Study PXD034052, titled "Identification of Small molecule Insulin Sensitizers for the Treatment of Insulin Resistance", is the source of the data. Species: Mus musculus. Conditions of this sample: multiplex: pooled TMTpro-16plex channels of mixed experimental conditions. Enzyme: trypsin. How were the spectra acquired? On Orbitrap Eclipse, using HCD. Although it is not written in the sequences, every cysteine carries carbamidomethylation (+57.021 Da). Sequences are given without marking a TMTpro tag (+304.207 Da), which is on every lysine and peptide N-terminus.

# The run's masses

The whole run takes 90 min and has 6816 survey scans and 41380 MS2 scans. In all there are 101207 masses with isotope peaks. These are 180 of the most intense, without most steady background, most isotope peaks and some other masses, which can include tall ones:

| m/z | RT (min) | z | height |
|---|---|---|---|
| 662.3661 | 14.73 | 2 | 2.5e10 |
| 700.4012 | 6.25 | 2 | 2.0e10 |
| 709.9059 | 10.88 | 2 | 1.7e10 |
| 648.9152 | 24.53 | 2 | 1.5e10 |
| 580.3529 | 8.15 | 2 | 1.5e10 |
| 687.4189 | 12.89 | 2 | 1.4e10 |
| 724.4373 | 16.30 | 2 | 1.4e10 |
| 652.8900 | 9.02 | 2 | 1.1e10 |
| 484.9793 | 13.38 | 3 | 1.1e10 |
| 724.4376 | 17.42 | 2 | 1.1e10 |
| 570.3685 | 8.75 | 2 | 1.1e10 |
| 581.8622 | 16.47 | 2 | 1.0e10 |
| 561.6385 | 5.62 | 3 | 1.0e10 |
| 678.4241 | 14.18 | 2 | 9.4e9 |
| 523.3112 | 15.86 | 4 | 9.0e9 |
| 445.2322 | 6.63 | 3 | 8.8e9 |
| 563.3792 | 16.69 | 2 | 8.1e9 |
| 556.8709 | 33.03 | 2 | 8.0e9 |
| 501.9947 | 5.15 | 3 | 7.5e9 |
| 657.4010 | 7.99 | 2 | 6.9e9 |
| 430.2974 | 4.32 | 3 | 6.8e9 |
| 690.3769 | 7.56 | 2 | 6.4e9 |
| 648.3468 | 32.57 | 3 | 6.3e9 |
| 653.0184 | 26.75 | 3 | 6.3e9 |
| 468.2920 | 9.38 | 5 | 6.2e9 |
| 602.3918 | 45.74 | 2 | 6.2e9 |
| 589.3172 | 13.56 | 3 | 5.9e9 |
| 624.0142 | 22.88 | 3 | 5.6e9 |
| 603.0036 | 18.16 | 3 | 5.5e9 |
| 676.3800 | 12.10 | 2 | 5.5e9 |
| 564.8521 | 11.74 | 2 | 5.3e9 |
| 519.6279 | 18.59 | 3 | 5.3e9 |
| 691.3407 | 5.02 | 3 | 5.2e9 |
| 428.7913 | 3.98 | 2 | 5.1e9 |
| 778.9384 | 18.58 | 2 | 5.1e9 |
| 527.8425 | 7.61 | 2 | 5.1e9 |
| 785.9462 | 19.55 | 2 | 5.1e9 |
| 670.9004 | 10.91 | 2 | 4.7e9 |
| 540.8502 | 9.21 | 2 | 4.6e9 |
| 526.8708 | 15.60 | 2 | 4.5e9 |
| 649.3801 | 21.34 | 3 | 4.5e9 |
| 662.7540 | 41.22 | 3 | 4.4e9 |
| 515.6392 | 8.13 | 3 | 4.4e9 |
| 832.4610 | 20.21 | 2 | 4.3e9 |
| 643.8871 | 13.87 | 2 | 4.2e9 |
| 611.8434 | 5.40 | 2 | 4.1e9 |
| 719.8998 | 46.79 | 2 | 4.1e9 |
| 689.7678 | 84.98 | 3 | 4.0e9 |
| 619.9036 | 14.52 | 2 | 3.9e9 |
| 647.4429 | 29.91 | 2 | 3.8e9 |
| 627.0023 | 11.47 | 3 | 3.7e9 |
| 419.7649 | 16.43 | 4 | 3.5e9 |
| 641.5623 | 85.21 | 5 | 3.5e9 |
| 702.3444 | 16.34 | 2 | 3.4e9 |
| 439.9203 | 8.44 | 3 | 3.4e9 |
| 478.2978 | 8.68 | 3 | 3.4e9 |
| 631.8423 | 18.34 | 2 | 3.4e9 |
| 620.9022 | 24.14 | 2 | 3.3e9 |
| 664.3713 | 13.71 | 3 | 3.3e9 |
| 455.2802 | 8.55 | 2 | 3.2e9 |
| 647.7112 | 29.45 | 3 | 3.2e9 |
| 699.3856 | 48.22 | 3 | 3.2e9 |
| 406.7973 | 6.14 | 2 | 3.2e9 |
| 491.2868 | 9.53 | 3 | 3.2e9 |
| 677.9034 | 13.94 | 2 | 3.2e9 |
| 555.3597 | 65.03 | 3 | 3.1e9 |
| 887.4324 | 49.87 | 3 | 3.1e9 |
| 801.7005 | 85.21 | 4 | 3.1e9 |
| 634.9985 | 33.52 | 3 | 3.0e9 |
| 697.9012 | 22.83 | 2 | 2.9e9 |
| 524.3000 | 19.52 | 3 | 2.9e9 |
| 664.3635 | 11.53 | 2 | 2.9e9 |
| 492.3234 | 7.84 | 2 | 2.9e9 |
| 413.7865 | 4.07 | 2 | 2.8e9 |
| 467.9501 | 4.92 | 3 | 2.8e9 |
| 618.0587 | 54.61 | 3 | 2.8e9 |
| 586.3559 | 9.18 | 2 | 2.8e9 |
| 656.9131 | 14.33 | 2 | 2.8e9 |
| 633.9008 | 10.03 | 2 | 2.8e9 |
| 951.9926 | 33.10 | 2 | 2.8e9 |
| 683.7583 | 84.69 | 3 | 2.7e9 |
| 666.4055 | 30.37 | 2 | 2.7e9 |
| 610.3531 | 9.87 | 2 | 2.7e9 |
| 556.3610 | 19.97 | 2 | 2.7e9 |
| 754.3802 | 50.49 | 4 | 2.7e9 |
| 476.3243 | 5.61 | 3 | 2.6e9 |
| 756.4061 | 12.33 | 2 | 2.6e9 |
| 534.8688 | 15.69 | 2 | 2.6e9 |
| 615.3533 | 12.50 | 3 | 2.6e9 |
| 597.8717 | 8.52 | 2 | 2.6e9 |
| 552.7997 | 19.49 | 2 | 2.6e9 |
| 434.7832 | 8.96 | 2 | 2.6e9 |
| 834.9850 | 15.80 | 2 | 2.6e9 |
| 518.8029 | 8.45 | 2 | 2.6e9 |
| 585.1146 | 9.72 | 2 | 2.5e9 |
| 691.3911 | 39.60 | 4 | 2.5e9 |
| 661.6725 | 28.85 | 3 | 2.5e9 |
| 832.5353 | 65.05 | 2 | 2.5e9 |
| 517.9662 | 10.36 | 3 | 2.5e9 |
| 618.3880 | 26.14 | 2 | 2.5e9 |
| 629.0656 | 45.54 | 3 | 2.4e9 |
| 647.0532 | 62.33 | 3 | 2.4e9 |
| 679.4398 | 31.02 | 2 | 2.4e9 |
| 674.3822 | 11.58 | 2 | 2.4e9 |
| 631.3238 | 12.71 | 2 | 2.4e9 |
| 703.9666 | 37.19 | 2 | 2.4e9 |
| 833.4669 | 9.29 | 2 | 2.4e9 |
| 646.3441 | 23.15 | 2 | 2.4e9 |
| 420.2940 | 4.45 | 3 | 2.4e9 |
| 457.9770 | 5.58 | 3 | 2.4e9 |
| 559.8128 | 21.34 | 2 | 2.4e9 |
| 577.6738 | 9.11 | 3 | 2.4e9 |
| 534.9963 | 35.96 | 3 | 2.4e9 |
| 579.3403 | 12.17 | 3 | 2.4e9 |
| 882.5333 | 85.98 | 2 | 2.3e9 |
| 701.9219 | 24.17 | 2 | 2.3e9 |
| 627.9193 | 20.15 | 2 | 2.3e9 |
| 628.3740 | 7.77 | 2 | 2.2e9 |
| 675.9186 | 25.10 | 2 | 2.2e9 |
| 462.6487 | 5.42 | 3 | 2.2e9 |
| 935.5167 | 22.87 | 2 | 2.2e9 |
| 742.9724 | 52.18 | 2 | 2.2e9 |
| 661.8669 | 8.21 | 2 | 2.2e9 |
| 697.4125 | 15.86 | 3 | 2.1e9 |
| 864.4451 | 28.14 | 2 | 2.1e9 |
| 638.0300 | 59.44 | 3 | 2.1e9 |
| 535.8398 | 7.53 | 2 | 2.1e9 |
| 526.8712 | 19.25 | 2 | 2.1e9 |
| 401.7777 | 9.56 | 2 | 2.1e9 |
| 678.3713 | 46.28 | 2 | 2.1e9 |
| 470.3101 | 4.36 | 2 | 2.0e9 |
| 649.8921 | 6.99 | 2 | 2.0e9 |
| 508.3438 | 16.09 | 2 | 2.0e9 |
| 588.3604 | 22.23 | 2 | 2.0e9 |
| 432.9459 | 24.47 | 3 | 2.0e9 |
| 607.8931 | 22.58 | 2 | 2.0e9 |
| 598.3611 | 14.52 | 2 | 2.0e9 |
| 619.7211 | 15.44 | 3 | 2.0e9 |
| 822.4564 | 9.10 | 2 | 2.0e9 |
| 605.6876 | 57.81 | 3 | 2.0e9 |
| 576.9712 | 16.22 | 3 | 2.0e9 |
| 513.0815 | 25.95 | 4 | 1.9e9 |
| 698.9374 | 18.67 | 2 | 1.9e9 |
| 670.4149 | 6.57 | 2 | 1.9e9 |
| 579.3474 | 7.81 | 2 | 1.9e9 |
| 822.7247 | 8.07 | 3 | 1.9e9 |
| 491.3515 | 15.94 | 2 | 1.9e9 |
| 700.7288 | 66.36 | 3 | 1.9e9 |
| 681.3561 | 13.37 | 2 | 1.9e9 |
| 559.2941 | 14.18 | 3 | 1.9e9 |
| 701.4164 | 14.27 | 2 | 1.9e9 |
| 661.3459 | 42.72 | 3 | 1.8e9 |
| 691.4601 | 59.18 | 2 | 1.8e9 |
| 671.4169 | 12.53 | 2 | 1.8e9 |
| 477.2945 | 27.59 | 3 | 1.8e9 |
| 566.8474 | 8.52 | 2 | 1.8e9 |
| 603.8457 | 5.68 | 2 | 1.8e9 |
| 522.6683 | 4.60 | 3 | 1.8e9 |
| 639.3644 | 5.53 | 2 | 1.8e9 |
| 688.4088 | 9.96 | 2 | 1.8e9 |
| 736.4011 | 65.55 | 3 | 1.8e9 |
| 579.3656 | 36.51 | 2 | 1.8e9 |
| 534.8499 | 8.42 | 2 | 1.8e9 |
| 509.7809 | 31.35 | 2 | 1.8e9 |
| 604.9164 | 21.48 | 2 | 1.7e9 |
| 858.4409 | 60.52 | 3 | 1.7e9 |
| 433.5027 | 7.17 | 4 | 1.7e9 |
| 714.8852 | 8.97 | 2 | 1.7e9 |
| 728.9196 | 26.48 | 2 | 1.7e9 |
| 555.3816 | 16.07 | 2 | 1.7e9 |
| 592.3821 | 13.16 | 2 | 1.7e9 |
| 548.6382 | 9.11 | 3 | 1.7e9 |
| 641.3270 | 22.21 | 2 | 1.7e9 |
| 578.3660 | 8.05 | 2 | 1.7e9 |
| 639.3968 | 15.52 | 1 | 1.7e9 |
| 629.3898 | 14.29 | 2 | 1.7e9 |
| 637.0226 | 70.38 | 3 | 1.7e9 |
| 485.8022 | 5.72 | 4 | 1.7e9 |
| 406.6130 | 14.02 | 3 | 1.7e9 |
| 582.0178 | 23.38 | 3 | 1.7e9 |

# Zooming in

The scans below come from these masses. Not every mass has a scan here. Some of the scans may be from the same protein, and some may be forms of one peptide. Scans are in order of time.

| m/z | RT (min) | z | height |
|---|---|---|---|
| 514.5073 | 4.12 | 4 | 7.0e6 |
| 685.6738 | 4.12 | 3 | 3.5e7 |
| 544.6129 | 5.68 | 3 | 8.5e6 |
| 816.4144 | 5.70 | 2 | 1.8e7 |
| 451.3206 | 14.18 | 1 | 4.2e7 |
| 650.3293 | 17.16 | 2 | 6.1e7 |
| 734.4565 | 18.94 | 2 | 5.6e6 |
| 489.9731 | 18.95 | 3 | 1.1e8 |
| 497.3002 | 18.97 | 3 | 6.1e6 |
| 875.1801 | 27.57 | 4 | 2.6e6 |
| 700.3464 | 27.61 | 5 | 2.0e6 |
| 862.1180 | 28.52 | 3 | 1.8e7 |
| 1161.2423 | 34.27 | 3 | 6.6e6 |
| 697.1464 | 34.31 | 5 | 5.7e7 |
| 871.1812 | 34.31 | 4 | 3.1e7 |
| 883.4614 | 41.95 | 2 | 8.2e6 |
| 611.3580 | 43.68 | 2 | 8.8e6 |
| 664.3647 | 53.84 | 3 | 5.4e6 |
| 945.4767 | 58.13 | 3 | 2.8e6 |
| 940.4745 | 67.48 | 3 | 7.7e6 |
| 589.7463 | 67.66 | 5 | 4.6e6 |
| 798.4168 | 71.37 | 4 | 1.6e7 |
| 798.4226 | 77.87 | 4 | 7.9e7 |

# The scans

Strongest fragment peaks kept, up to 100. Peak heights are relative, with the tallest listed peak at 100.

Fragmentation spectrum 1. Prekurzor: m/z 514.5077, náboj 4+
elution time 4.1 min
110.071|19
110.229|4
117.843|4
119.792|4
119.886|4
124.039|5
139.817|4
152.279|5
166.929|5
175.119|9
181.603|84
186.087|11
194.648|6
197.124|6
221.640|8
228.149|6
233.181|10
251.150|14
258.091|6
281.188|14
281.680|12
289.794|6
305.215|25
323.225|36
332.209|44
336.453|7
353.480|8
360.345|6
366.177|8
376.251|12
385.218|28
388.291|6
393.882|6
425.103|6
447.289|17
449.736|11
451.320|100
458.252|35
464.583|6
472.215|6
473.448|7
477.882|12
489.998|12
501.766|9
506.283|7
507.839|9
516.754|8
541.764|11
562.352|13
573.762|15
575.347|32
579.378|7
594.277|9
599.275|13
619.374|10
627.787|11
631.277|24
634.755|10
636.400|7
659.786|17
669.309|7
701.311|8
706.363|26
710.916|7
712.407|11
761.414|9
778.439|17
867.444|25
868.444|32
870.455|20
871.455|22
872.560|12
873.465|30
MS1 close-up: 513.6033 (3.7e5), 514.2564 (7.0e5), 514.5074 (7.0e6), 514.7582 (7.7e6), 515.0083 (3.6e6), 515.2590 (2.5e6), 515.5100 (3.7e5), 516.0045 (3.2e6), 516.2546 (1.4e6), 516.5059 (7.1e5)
Peptide call: AAQHGM(+15.99)DDDGTGQK, 99%
Protein: Gelsolin (Gsn, P13020)
Assigned peaks:
110.071,immonium H
281.680,y2-NH3^2
305.215,cleaved tag
376.251,b1
385.218,b5^2
447.289,b2
451.320,y1
562.352,y2-NH3
573.762,b8^2
575.347,b3
579.378,y2
619.374,y3-NH3
631.277,b9^2
636.400,y3
659.786,b10^2
701.311,b11-H2O^2
712.407,b4

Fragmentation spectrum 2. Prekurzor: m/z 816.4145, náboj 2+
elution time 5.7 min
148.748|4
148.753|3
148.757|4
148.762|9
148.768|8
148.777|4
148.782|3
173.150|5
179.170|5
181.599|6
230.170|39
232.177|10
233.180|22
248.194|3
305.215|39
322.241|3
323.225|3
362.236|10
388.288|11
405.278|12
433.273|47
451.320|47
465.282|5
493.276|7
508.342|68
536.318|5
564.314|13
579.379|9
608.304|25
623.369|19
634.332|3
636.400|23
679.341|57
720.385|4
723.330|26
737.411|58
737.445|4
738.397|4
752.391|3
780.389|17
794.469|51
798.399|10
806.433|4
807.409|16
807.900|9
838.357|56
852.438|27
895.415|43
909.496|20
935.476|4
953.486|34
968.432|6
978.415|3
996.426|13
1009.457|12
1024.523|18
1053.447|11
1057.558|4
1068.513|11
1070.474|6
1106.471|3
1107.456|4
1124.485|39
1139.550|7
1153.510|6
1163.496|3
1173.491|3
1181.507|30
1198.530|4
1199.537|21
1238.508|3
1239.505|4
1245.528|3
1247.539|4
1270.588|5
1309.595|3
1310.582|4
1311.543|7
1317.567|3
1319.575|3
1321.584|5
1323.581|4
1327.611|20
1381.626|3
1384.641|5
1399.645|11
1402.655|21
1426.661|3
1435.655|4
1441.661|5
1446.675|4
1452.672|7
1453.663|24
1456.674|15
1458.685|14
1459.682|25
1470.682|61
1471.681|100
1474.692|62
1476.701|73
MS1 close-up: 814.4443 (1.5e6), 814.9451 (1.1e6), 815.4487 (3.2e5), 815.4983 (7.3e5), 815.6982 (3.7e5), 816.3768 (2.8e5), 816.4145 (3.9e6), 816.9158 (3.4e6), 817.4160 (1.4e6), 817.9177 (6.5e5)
Compared with scan 1, this peptide measures about 423.19 Da lighter. Shared peaks include scan 1's y1, y2 and y3.
Peptide call: GMDDDGTGQK, 99%
Protein: Gelsolin (Gsn, P13020)
Assigned peaks:
305.215,cleaved tag
362.236,b1
451.320,y1
465.282,a2
493.276,b2
579.379,y2
608.304,b3
636.400,y3
723.330,b4
737.445,y4
794.469,y5
807.409,precursor-H2O^2
807.900,precursor-NH3^2
838.357,b5
909.496,y6
968.432,a7
978.415,b7-H2O
996.426,b7
1024.523,y7
1053.447,b8
1139.550,y8
1153.510,a9
1163.496,b9-H2O
1181.507,b9
1270.588,y9

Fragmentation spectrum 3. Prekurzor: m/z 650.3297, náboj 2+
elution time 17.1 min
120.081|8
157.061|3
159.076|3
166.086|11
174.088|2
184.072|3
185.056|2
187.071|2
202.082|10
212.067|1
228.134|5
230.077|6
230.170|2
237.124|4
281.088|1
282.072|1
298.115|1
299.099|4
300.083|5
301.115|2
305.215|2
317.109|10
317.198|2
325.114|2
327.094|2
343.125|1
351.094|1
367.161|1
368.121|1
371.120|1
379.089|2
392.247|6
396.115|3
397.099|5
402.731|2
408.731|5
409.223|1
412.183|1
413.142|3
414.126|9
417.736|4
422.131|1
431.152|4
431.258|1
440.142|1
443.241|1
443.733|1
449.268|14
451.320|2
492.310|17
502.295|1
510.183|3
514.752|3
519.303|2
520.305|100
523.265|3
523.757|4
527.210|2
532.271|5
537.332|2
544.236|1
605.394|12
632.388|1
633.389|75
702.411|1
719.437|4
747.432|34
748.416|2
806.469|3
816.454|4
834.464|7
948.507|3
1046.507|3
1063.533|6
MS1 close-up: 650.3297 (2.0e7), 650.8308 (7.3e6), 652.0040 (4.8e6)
Peptide call: SGALNSNDAF, 99%
Protein: Gelsolin (Gsn, P13020)
Assigned peaks:
120.081,immonium F
159.076,internal DA-CO
166.086,y1
174.088,internal NS-CO
184.072,internal NS-H2O
187.071,internal DA
202.082,internal NS
228.134,internal LN
230.077,internal ND
237.124,y2
299.099,internal SND-H2O
301.115,internal NDA
305.215,cleaved tag
317.109,internal SND
392.247,b1
431.152,internal NSND
431.258,b2-H2O
449.268,b2
492.310,a3
502.295,b3-H2O
520.305,b3
605.394,a4
633.389,b4
719.437,a5
747.432,b5
806.469,a6
816.454,b6-H2O
834.464,b6
948.507,b7
1046.507,b8-NH3
1063.533,b8

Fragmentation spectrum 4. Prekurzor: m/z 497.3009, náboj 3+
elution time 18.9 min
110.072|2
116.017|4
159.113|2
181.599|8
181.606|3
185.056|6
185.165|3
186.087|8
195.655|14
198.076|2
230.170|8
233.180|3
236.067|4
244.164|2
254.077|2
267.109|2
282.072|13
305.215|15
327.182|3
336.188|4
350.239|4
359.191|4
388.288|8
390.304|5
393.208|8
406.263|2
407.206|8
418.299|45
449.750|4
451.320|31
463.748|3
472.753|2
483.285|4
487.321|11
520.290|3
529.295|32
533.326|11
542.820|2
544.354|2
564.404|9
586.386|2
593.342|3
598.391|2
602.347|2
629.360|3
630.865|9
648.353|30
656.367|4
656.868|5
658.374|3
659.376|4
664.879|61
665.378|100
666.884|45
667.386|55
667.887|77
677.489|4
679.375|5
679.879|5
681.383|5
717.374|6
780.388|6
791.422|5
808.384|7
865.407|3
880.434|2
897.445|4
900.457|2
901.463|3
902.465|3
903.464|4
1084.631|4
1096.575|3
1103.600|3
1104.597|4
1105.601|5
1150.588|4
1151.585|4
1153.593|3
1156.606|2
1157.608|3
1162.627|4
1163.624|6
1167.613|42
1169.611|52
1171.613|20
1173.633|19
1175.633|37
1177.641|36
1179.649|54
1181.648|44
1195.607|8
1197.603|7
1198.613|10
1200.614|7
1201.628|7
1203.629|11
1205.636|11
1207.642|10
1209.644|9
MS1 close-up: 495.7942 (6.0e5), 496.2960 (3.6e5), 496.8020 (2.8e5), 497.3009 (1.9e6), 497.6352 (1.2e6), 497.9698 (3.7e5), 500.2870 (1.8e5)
Peptide call: no peptide assigned

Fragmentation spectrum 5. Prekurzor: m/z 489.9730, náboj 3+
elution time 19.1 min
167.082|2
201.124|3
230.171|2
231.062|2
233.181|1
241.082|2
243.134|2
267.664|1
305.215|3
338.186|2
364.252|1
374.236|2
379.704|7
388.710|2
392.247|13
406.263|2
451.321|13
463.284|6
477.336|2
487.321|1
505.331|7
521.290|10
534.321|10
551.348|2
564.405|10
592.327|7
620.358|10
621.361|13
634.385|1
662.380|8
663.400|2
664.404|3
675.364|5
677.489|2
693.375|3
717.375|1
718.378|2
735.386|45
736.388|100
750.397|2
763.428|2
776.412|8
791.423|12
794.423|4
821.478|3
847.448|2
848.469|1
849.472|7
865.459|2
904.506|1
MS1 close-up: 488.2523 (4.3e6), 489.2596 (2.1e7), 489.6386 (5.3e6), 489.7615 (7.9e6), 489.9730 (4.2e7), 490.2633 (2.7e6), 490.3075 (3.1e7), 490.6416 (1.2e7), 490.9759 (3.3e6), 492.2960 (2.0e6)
Peptide call: TGAQELLK, 99%
Protein: Gelsolin (Gsn, P13020)
Assigned peaks:
305.215,cleaved tag
406.263,b1
451.321,y1
463.284,b2
534.321,b3
564.405,y2
634.385,a4
662.380,b4
677.489,y3
763.428,a5
791.423,b5
904.506,b6

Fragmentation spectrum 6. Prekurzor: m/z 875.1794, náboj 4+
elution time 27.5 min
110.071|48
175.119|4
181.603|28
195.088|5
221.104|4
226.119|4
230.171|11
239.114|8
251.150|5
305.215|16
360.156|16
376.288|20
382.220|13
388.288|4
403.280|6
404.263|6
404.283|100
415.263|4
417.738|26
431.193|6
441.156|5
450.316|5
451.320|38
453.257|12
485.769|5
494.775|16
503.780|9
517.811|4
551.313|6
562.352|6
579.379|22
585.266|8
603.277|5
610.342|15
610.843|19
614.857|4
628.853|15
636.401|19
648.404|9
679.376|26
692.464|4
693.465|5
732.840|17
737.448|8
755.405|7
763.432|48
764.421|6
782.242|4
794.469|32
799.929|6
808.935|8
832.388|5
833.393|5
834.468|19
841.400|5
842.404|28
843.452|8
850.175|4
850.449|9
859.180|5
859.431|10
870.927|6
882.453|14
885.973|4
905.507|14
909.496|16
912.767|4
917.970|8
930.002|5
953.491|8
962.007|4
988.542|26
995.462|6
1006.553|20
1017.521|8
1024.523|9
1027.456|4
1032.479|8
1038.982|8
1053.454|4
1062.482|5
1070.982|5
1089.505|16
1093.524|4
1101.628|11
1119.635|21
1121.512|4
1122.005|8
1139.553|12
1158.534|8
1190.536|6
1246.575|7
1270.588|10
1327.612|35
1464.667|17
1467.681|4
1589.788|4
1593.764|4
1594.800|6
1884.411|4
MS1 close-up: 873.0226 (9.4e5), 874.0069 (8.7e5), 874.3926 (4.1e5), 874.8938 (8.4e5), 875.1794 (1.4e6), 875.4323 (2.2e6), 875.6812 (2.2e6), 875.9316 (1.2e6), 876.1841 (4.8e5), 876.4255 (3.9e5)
Relative to scan 1, the neutral mass is about 1442.69 Da heavier. The peaks in common include that scan's y1, y2 and y3.
Peptide call: VPFDAATLHTSTAM(+15.99)AAQHGMDDDGTGQK, 99%
Protein: Gelsolin (Gsn, P13020)
Assigned peaks:
110.071,immonium H
195.088,internal HG
221.104,internal HT-H2O
239.114,internal HT
251.150,internal LH
305.215,cleaved tag
360.156,internal PFD
376.288,a1
404.283,b1
431.193,internal PFDA
441.156,internal HGMD
451.320,y1
562.352,y2-NH3
579.379,y2
603.277,internal PFDAAT
628.853,b9^2
636.401,y3
648.404,b3
679.376,b10^2
732.840,y11^2
737.448,y4
763.432,b4
794.469,y5
799.929,b13-H2O^2
808.935,b13^2
832.388,y13^2
834.468,b5
859.180,precursor-CH4SO^4
859.431,precursor-CH4SO^4 M+1
870.927,precursor-NH3^4
882.453,b14^2
905.507,b6
909.496,y6
917.970,b15^2
953.491,b16^2
988.542,b7-H2O
1006.553,b7
1017.521,b17^2
1024.523,y7
1038.982,y18-CH4SO^2
1070.982,y18^2
1089.505,y19-CH4SO^2
1101.628,b8-H2O
1119.635,b8
1121.512,y19^2
1122.005,y19^2 M+1
1139.553,y8
1246.575,y21^2
1270.588,y9
1327.612,y10
1464.667,y11

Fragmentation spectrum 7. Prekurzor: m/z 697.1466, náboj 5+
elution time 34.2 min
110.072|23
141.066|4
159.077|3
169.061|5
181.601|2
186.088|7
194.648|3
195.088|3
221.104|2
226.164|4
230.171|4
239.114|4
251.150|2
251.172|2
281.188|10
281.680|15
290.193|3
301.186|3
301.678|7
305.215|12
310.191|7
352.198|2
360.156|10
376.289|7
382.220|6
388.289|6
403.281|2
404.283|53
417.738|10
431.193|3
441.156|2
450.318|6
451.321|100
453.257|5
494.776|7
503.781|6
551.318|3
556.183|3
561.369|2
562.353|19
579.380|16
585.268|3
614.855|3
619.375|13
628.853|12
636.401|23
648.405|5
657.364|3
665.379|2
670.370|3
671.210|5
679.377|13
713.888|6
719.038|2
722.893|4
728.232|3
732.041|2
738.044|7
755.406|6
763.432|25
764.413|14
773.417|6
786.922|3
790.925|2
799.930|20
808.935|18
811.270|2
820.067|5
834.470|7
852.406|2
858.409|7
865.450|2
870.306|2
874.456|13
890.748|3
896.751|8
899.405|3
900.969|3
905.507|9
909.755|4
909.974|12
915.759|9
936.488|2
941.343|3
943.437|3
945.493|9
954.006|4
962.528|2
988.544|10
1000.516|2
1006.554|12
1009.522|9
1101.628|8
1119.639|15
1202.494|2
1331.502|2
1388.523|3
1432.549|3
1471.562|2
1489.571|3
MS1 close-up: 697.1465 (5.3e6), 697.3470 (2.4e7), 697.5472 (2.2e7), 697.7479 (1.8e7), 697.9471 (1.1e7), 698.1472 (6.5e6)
Relative to scan 6, this peptide measures about 15.99 Da lighter. Recurring here: that scan's b7, b8, b9^2, b10^2, b13^2, y1, y2 and y3. Moved by the same mass, divided by the ion's charge: scan 6's b14^2 to 874.456, b15^2 to 909.974, b16^2 to 945.493, b17^2 to 1009.522.
Peptide call: VPFDAATLHTSTAMAAQHGMDDDGTGQK, 99%
Protein: Gelsolin (Gsn, P13020)
Assigned peaks:
110.072,immonium H
141.066,internal GT-H2O
159.077,internal GT
186.088,internal GQ
195.088,internal HG
221.104,internal HT-H2O
226.164,y1^2
239.114,internal HT
251.150,internal LH
281.680,y2-NH3^2
290.193,y2^2
305.215,cleaved tag
310.191,y3-NH3^2
352.198,internal TLH
360.156,internal PFD
376.289,a1
404.283,b1
431.193,internal PFDA
441.156,internal HGMD
451.321,y1
561.369,y2-H2O
562.353,y2-NH3
579.380,y2
619.375,y3-NH3
628.853,b9^2
636.401,y3
648.405,b3
670.370,b10-H2O^2
679.377,b10^2
713.888,b11-H2O^2
719.038,b18^3
722.893,b11^2
738.044,b19^3
763.432,b4
764.413,b12-H2O^2
773.417,b12^2
799.930,b13-H2O^2
808.935,b13^2
820.067,b21^3
834.470,b5
858.409,b22^3
865.450,b14-H2O^2
874.456,b14^2
896.751,b23^3
900.969,b15-H2O^2
905.507,b6
909.974,b15^2
915.759,b24^3
936.488,b16-H2O^2
945.493,b16^2
988.544,b7-H2O
1000.516,b17-H2O^2
1006.554,b7
1009.522,b17^2
1101.628,b8-H2O
1119.639,b8

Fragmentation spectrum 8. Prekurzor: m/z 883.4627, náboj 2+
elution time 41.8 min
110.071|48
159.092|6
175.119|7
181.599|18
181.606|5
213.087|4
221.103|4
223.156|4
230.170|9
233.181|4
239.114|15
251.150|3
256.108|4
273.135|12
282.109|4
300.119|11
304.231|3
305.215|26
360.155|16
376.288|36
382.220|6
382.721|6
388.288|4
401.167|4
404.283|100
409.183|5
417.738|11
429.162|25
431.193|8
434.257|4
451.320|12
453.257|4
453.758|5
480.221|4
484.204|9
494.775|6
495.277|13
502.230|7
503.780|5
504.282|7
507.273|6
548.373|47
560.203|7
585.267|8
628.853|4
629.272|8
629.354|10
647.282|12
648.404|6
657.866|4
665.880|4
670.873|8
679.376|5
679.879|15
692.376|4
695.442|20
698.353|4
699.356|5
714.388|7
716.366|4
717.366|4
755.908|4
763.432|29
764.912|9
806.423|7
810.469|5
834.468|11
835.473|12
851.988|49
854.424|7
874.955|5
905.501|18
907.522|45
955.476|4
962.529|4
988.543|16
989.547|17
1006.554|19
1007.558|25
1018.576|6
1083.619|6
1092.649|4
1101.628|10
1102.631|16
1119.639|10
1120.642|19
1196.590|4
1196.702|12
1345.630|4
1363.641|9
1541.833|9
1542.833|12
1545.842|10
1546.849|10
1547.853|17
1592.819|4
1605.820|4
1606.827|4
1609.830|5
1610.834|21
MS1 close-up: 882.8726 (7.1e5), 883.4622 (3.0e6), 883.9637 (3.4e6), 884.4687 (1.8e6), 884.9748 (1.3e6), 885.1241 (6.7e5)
Against scan 7, this peptide measures about 1715.79 Da lighter. Recurring here: scan 7's b3, b4, b5, b6, b7, b8, b9^2 and b10^2.
Peptide call: VPFDAATLHTSTAM, 99%
Protein: Gelsolin (Gsn, P13020)
Assigned peaks:
110.071,immonium H
305.215,cleaved tag
360.155,internal PFD
376.288,a1
404.283,b1
431.193,internal PFDA
502.230,internal PFDAA
628.853,b9^2
629.272,y6-H2O
647.282,y6
648.404,b3
679.376,b10^2
763.432,b4
834.468,b5
835.473,b5 M+1
874.955,precursor-NH3^2
905.501,b6
988.543,b7-H2O
989.547,b7-H2O M+1
1006.554,b7
1101.628,b8-H2O
1119.639,b8

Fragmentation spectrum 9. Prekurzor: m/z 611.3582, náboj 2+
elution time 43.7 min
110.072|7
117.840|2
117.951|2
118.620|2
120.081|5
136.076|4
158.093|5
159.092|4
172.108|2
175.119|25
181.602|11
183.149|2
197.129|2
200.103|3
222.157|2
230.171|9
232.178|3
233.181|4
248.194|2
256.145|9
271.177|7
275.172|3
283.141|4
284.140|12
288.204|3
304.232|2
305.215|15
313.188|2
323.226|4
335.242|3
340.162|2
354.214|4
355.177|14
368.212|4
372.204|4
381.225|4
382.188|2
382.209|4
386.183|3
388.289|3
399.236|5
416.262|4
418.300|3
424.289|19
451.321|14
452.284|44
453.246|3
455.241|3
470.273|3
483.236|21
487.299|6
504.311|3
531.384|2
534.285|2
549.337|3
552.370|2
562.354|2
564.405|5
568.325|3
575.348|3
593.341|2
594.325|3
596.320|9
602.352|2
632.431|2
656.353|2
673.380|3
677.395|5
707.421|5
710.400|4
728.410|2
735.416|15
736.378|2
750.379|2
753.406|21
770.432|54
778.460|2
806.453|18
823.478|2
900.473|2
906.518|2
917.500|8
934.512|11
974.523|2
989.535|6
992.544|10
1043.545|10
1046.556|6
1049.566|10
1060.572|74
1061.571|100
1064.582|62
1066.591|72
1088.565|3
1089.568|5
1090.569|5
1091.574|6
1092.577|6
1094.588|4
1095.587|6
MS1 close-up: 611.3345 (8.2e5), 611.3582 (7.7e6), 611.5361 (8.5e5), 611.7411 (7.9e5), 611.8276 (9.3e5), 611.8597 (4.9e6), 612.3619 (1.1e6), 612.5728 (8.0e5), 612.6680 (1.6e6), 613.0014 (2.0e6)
Peptide call: FPWAQIR, 99%
Protein: Leucyl-cystinyl aminopeptidase (Lnpep, Q8C129)
Assigned peaks:
120.081,immonium F
158.093,y1-NH3
159.092,immonium W
175.119,y1
271.177,y2-NH3
288.204,y2
305.215,cleaved tag
313.188,internal AQI
355.177,internal PWA
386.183,internal WAQ
399.236,y3-NH3
416.262,y3
424.289,a1
452.284,b1
470.273,y4-NH3
483.236,internal PWAQ
487.299,y4
549.337,b2
596.320,internal PWAQI
602.352,precursor-H2O^2
656.353,y5-NH3
673.380,y5
707.421,a3
735.416,b3
753.406,y6-NH3
770.432,y6
778.460,a4
806.453,b4
906.518,a5
934.512,b5

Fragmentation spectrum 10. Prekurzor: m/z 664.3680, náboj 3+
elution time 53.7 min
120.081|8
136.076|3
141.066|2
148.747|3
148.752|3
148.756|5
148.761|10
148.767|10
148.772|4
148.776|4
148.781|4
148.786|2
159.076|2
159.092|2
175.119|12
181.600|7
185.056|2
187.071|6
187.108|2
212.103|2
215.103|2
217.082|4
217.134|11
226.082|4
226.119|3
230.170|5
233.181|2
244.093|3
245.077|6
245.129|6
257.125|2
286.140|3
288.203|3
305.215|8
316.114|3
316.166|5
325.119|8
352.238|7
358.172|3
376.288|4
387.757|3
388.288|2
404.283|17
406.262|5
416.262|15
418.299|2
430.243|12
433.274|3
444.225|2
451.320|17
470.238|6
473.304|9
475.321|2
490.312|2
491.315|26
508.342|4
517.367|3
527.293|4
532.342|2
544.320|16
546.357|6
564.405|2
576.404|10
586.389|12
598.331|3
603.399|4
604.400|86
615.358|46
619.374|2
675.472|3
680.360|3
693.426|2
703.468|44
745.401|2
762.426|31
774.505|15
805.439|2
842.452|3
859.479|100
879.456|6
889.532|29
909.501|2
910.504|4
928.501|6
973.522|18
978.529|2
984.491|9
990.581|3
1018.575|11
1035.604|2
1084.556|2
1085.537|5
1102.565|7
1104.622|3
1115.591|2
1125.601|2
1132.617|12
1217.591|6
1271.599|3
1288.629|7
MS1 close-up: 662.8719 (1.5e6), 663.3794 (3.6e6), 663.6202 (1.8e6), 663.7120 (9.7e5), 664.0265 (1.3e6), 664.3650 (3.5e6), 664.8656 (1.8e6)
Peptide call: VSLVADENPFAQGALR, 99%
Protein: Gelsolin (Gsn, P13020)
Assigned peaks:
120.081,immonium F
159.076,internal AD-CO
175.119,y1
187.071,internal AD
212.103,internal NP
217.082,internal DE-CO
217.134,internal PF-CO
226.082,internal EN-H2O
244.093,internal EN
245.077,internal DE
245.129,internal PF
257.125,internal AQG
286.140,internal VAD
288.203,y2
305.215,cleaved tag
316.114,internal ADE
316.166,internal PFA
376.288,a1
404.283,b1
416.262,y4
430.243,y8^2
444.225,internal PFAQ
473.304,b2-H2O
491.315,b2
527.293,y5-NH3
544.320,y5
576.404,a3
586.389,b3-H2O
598.331,y6-NH3
604.400,b3
615.358,y6
675.472,a4
703.468,b4
745.401,y7-NH3
762.426,y7
774.505,b5
842.452,y8-NH3
859.479,y8
889.532,b6
973.522,y9
990.581,a7
1018.575,b7
1084.556,y10-H2O
1085.537,y10-NH3
1102.565,y10
1104.622,a8
1115.591,b8-NH3
1132.617,b8
1217.591,y11
1271.599,y12-NH3
1288.629,y12

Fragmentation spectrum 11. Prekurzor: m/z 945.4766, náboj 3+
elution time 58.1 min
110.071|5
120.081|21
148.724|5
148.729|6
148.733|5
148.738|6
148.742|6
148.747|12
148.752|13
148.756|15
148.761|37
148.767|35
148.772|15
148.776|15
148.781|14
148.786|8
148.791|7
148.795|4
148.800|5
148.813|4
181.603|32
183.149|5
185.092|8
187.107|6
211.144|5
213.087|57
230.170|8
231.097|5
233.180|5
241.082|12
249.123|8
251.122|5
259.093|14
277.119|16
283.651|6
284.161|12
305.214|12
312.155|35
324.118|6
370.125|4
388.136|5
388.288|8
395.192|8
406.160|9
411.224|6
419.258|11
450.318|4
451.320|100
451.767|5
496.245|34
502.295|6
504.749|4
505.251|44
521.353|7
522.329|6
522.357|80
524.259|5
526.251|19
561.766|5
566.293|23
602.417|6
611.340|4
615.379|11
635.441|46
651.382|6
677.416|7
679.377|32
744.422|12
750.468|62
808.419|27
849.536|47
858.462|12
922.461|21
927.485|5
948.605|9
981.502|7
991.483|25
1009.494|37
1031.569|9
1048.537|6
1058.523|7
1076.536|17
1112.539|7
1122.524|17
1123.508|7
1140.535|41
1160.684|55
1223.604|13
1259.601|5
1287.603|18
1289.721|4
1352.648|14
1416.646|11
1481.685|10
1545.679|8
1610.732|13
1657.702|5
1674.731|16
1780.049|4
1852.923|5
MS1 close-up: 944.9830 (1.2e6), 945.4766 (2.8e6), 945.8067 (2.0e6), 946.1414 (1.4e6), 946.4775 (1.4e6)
Peptide call: NM(+15.99)IENSMFEEEPDVVDLAK, 99%
Protein: Leucyl-cystinyl aminopeptidase (Lnpep, Q8C129)
Assigned peaks:
120.081,immonium F
185.092,internal PD-CO
213.087,internal PD
231.097,internal EE-CO
241.082,internal EE-H2O
249.123,internal FE-CO
259.093,internal EE
277.119,internal FE
305.214,cleaved tag
312.155,internal PDV
370.125,internal EEE-H2O
388.136,internal EEE
406.160,internal FEE
411.224,internal PDVV
419.258,b1
451.320,y1
502.295,b2-CH4SO
522.357,y2
526.251,internal PDVVD
566.293,b2
615.379,b3-CH4SO
635.441,y3
651.382,a3
679.377,b3
744.422,b4-CH4SO
750.468,y4
808.419,b4
849.536,y5
858.462,b5-CH4SO
922.461,b5
948.605,y6
981.502,a6
991.483,b6-H2O
1009.494,b6
1076.536,b7-CH4SO
1112.539,a7
1122.524,b7-H2O
1123.508,b7-NH3
1140.535,b7
1160.684,y8
1223.604,b8-CH4SO
1259.601,a8
1287.603,b8
1289.721,y9
1352.648,b9-CH4SO
1416.646,b9
1481.685,b10-CH4SO
1545.679,b10
1610.732,b11-CH4SO
1657.702,b11-NH3
1674.731,b11

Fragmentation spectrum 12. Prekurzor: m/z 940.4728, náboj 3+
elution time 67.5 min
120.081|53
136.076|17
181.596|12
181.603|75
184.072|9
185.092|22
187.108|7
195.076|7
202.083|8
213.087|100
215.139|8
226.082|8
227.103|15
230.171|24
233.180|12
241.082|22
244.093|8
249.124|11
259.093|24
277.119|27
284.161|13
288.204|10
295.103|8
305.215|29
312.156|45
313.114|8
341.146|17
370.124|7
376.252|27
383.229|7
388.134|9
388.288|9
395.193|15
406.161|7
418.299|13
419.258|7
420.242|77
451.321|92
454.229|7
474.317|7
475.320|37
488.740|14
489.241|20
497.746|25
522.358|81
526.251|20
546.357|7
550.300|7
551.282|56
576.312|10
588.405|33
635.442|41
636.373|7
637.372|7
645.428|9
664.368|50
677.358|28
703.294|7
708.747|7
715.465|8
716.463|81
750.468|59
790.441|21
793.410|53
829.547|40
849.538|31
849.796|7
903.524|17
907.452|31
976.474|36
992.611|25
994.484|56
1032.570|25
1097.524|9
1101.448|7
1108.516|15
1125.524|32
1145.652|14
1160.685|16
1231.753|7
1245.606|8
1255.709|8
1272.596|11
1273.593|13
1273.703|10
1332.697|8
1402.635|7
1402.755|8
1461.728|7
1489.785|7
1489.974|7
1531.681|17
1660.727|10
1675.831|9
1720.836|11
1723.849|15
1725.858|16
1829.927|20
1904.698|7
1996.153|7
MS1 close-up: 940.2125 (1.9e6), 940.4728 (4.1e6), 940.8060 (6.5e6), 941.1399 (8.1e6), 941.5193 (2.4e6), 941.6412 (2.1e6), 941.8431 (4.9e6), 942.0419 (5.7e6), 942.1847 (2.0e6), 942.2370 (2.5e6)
Compared with scan 11, this peptide measures about 15.01 Da lighter. The peaks in common include that scan's y1, y2, y3, y4, y5 and y8. Moved by the same mass: scan 11's b2 to 551.282, b3 to 664.368, b4 to 793.410, b5 to 907.452, b6 to 994.484.
Peptide call: N(+0.98)MIENSMFEEEPDVVDLAK, 98%
Protein: Leucyl-cystinyl aminopeptidase (Lnpep, Q8C129)
Assigned peaks:
120.081,immonium F
305.215,cleaved tag
312.156,internal PDV
370.124,internal EEE-H2O
388.134,internal EEE
406.161,internal FEE
420.242,b1
451.321,y1
522.358,y2
526.251,internal PDVVD
551.282,b2
635.442,y3
636.373,a3
664.368,b3
750.468,y4
793.410,b4
849.538,y5
907.452,b5
976.474,b6-H2O
994.484,b6
1097.524,a7
1125.524,b7
1160.685,y8
1272.596,b8
1273.593,b8 M+1

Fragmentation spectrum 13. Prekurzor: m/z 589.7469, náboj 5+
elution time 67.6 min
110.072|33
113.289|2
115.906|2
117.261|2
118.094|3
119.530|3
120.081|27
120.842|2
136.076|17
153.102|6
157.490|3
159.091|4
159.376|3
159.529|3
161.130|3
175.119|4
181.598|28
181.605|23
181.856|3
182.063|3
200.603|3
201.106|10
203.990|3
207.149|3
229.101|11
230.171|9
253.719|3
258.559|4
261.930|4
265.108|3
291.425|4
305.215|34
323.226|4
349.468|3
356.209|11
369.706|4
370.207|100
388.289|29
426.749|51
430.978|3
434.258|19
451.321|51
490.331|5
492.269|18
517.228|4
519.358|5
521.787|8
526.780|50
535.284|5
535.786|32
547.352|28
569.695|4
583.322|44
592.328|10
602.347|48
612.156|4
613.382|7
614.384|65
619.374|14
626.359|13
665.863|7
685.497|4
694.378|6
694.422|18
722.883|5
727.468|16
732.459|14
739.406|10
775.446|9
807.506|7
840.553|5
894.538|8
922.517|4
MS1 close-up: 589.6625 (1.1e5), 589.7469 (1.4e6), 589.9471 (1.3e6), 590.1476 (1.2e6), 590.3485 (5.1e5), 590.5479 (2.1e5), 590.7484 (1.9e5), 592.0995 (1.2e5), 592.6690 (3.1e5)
Peptide call: EPAHLMSLFGGKPMIIYK, 99%
Protein: Gelsolin (Gsn, P13020)
Assigned peaks:
110.072,immonium H
120.081,immonium F
136.076,immonium Y
201.106,internal PM-CO
229.101,internal PM
305.215,cleaved tag
370.207,b4^2
426.749,b5^2
434.258,b1
451.321,y1
490.331,internal GK
492.269,b6^2
526.780,b7-H2O^2
535.786,b7^2
547.352,internal GGK
583.322,b8-H2O^2
592.328,b8^2
602.347,b3
614.384,y2
626.359,b12^3
665.863,b9^2
694.378,b10^2
694.422,internal FGGK
722.883,b11^2
727.468,y3
739.406,b4
840.553,y4

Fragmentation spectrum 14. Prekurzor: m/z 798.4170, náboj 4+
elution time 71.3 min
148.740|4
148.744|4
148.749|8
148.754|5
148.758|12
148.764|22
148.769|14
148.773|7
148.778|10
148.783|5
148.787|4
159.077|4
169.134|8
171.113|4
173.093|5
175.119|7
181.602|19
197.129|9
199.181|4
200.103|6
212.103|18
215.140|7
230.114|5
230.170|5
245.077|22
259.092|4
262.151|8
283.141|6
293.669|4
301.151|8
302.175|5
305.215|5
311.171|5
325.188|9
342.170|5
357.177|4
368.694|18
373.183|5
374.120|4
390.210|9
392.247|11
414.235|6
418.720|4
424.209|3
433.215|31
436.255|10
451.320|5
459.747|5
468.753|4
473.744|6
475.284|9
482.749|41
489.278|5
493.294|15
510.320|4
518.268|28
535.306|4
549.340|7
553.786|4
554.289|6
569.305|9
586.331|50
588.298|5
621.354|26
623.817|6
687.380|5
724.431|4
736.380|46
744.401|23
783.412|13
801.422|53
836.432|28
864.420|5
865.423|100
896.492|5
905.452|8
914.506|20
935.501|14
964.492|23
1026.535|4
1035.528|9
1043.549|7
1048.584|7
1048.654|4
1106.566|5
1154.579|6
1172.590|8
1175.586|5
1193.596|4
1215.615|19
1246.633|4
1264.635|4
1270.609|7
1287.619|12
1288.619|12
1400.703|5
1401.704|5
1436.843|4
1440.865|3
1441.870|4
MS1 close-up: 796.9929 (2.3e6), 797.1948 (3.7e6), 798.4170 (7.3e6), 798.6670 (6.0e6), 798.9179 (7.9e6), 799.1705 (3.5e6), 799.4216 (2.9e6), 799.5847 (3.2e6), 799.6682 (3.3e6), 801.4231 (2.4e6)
Peptide call: STQDEVAASAILTAQLDEELGGTPVQSR, 99%
Protein: Gelsolin (Gsn, P13020)
Assigned peaks:
159.077,internal AS
169.134,internal PV-CO
171.113,internal VA
173.093,internal TA
175.119,y1
197.129,internal PV
200.103,internal AQ
212.103,internal TQ-H2O
215.140,internal LT
230.114,internal TQ
245.077,internal DE
259.092,internal EE
262.151,y2
283.141,internal TAQ-H2O
293.669,y5^2
301.151,internal TAQ
305.215,cleaved tag
325.188,internal PVQ
357.177,internal QLD
373.183,y3-NH3
374.120,internal DEE
390.210,y3
392.247,b1
414.235,internal LTAQ
475.284,b2-H2O
489.278,y4
493.294,b2
569.305,y5-NH3
586.331,y5
621.354,b3
687.380,y6
736.380,b4
744.401,y7
783.412,y8-H2O
801.422,y8
865.423,b5
896.492,y9-H2O
914.506,y9
964.492,b6
1035.528,b7
1043.549,y10
1106.566,b8
1154.579,y11-H2O
1172.590,y11
1175.586,b9-H2O
1193.596,b9
1246.633,b10-H2O
1264.635,b10
1287.619,y12
1288.619,y12 M+1
1400.703,y13
1401.704,y13 M+1

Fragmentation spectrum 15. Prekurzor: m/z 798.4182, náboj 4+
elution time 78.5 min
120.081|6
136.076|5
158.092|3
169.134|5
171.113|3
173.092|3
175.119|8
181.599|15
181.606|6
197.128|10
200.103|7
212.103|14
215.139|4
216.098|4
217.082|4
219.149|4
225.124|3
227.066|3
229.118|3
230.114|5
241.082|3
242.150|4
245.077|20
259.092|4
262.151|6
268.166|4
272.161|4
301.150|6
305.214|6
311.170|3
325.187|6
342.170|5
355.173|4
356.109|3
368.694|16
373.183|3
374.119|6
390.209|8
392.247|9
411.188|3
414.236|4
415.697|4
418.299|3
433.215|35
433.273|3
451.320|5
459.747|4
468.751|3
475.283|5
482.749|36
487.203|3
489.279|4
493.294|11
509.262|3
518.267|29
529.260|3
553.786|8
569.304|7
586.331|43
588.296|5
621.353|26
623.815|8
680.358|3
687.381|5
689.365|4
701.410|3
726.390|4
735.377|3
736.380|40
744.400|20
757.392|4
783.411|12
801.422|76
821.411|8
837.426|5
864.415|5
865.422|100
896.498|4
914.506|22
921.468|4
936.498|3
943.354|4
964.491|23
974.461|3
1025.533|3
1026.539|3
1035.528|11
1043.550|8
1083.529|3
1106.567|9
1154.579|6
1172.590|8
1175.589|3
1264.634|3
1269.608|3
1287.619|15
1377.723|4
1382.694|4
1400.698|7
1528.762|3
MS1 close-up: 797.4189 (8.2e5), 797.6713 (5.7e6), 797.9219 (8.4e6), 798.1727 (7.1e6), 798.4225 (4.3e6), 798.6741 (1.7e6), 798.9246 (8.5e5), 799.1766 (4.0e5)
The same precursor as scan 14, but 7 min later. The peaks in common include that scan's y6, y7, y8, y9, y10, y11, y12 and y13.
Peptide call: STQDEVAASAILTAQLDEELGGTPVQSR, 99%
Protein: Gelsolin (Gsn, P13020)
Assigned peaks:
158.092,y1-NH3
169.134,internal PV-CO
171.113,internal VA
173.092,internal TA
175.119,y1
197.128,internal PV
200.103,internal AQ
212.103,internal TQ-H2O
215.139,internal LT
216.098,internal QS
217.082,internal DE-CO
227.066,internal DE-H2O
229.118,internal EV
230.114,internal TQ
241.082,internal EE-H2O
242.150,internal QL
245.077,internal DE
259.092,internal EE
262.151,y2
272.161,internal SAI
301.150,internal TAQ
305.214,cleaved tag
325.187,internal PVQ
356.109,internal DEE-H2O
373.183,y3-NH3
374.119,internal DEE
390.209,y3
392.247,b1
414.236,internal LTAQ
475.283,b2-H2O
487.203,internal LDEE
489.279,y4
493.294,b2
569.304,y5-NH3
586.331,y5
621.353,b3
687.381,y6
726.390,y7-H2O
736.380,b4
744.400,y7
783.411,y8-H2O
801.422,y8
837.426,a5
865.422,b5
896.498,y9-H2O
914.506,y9
936.498,a6
964.491,b6
1025.533,y10-H2O
1026.539,y10-H2O M+1
1035.528,b7
1043.550,y10
1106.567,b8
1154.579,y11-H2O
1172.590,y11
1175.589,b9-H2O
1264.634,b10
1269.608,y12-H2O
1287.619,y12
1377.723,b11
1382.694,y13-H2O
1400.698,y13
1528.762,y14

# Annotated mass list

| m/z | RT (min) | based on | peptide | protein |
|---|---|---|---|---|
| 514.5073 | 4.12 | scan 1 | AAQHGM(+15.99)DDDGTGQK | Gsn |
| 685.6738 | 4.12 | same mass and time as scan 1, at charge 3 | AAQHGM(+15.99)DDDGTGQK | Gsn |
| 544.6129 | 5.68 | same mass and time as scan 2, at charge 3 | GMDDDGTGQK | Gsn |
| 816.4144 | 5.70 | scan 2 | GMDDDGTGQK | Gsn |
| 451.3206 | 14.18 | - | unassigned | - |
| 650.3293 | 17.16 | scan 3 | SGALNSNDAF | Gsn |
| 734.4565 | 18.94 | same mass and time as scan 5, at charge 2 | TGAQELLK | Gsn |
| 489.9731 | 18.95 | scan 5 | TGAQELLK | Gsn |
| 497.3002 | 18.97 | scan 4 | unassigned | - |
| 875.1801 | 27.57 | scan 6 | VPFDAATLHTSTAM(+15.99)AAQHGMDDDGTGQK | Gsn |
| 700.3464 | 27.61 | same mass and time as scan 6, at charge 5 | VPFDAATLHTSTAM(+15.99)AAQHGMDDDGTGQK | Gsn |
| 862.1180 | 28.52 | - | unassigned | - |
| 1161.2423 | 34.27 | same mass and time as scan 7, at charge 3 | VPFDAATLHTSTAMAAQHGMDDDGTGQK | Gsn |
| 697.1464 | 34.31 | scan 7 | VPFDAATLHTSTAMAAQHGMDDDGTGQK | Gsn |
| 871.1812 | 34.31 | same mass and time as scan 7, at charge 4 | VPFDAATLHTSTAMAAQHGMDDDGTGQK | Gsn |
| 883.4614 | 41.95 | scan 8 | VPFDAATLHTSTAM | Gsn |
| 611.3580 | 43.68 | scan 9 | FPWAQIR | Lnpep |
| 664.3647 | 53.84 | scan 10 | VSLVADENPFAQGALR | Gsn |
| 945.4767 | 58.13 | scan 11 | NM(+15.99)IENSMFEEEPDVVDLAK | Lnpep |
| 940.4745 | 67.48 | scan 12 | N(+0.98)MIENSMFEEEPDVVDLAK | Lnpep |
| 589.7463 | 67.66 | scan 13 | EPAHLMSLFGGKPMIIYK | Gsn |
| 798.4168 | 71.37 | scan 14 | STQDEVAASAILTAQLDEELGGTPVQSR | Gsn |
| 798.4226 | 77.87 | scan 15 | STQDEVAASAILTAQLDEELGGTPVQSR | Gsn |

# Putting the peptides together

- Scans 1, 2, 3, 5, 6, 7, 8, 10, 13, 14 and 15: 9 peptides of Gelsolin (Gsn, P13020). These scans cover residues 310-325, 418-445, 496-523, 529-546, 583-592 and 614-621 of its 780 residues.
- Scans 9, 11 and 12: 2 peptides of Leucyl-cystinyl aminopeptidase (Lnpep, Q8C129). These scans cover residues 14-32 and 161-167 of its 1025 residues.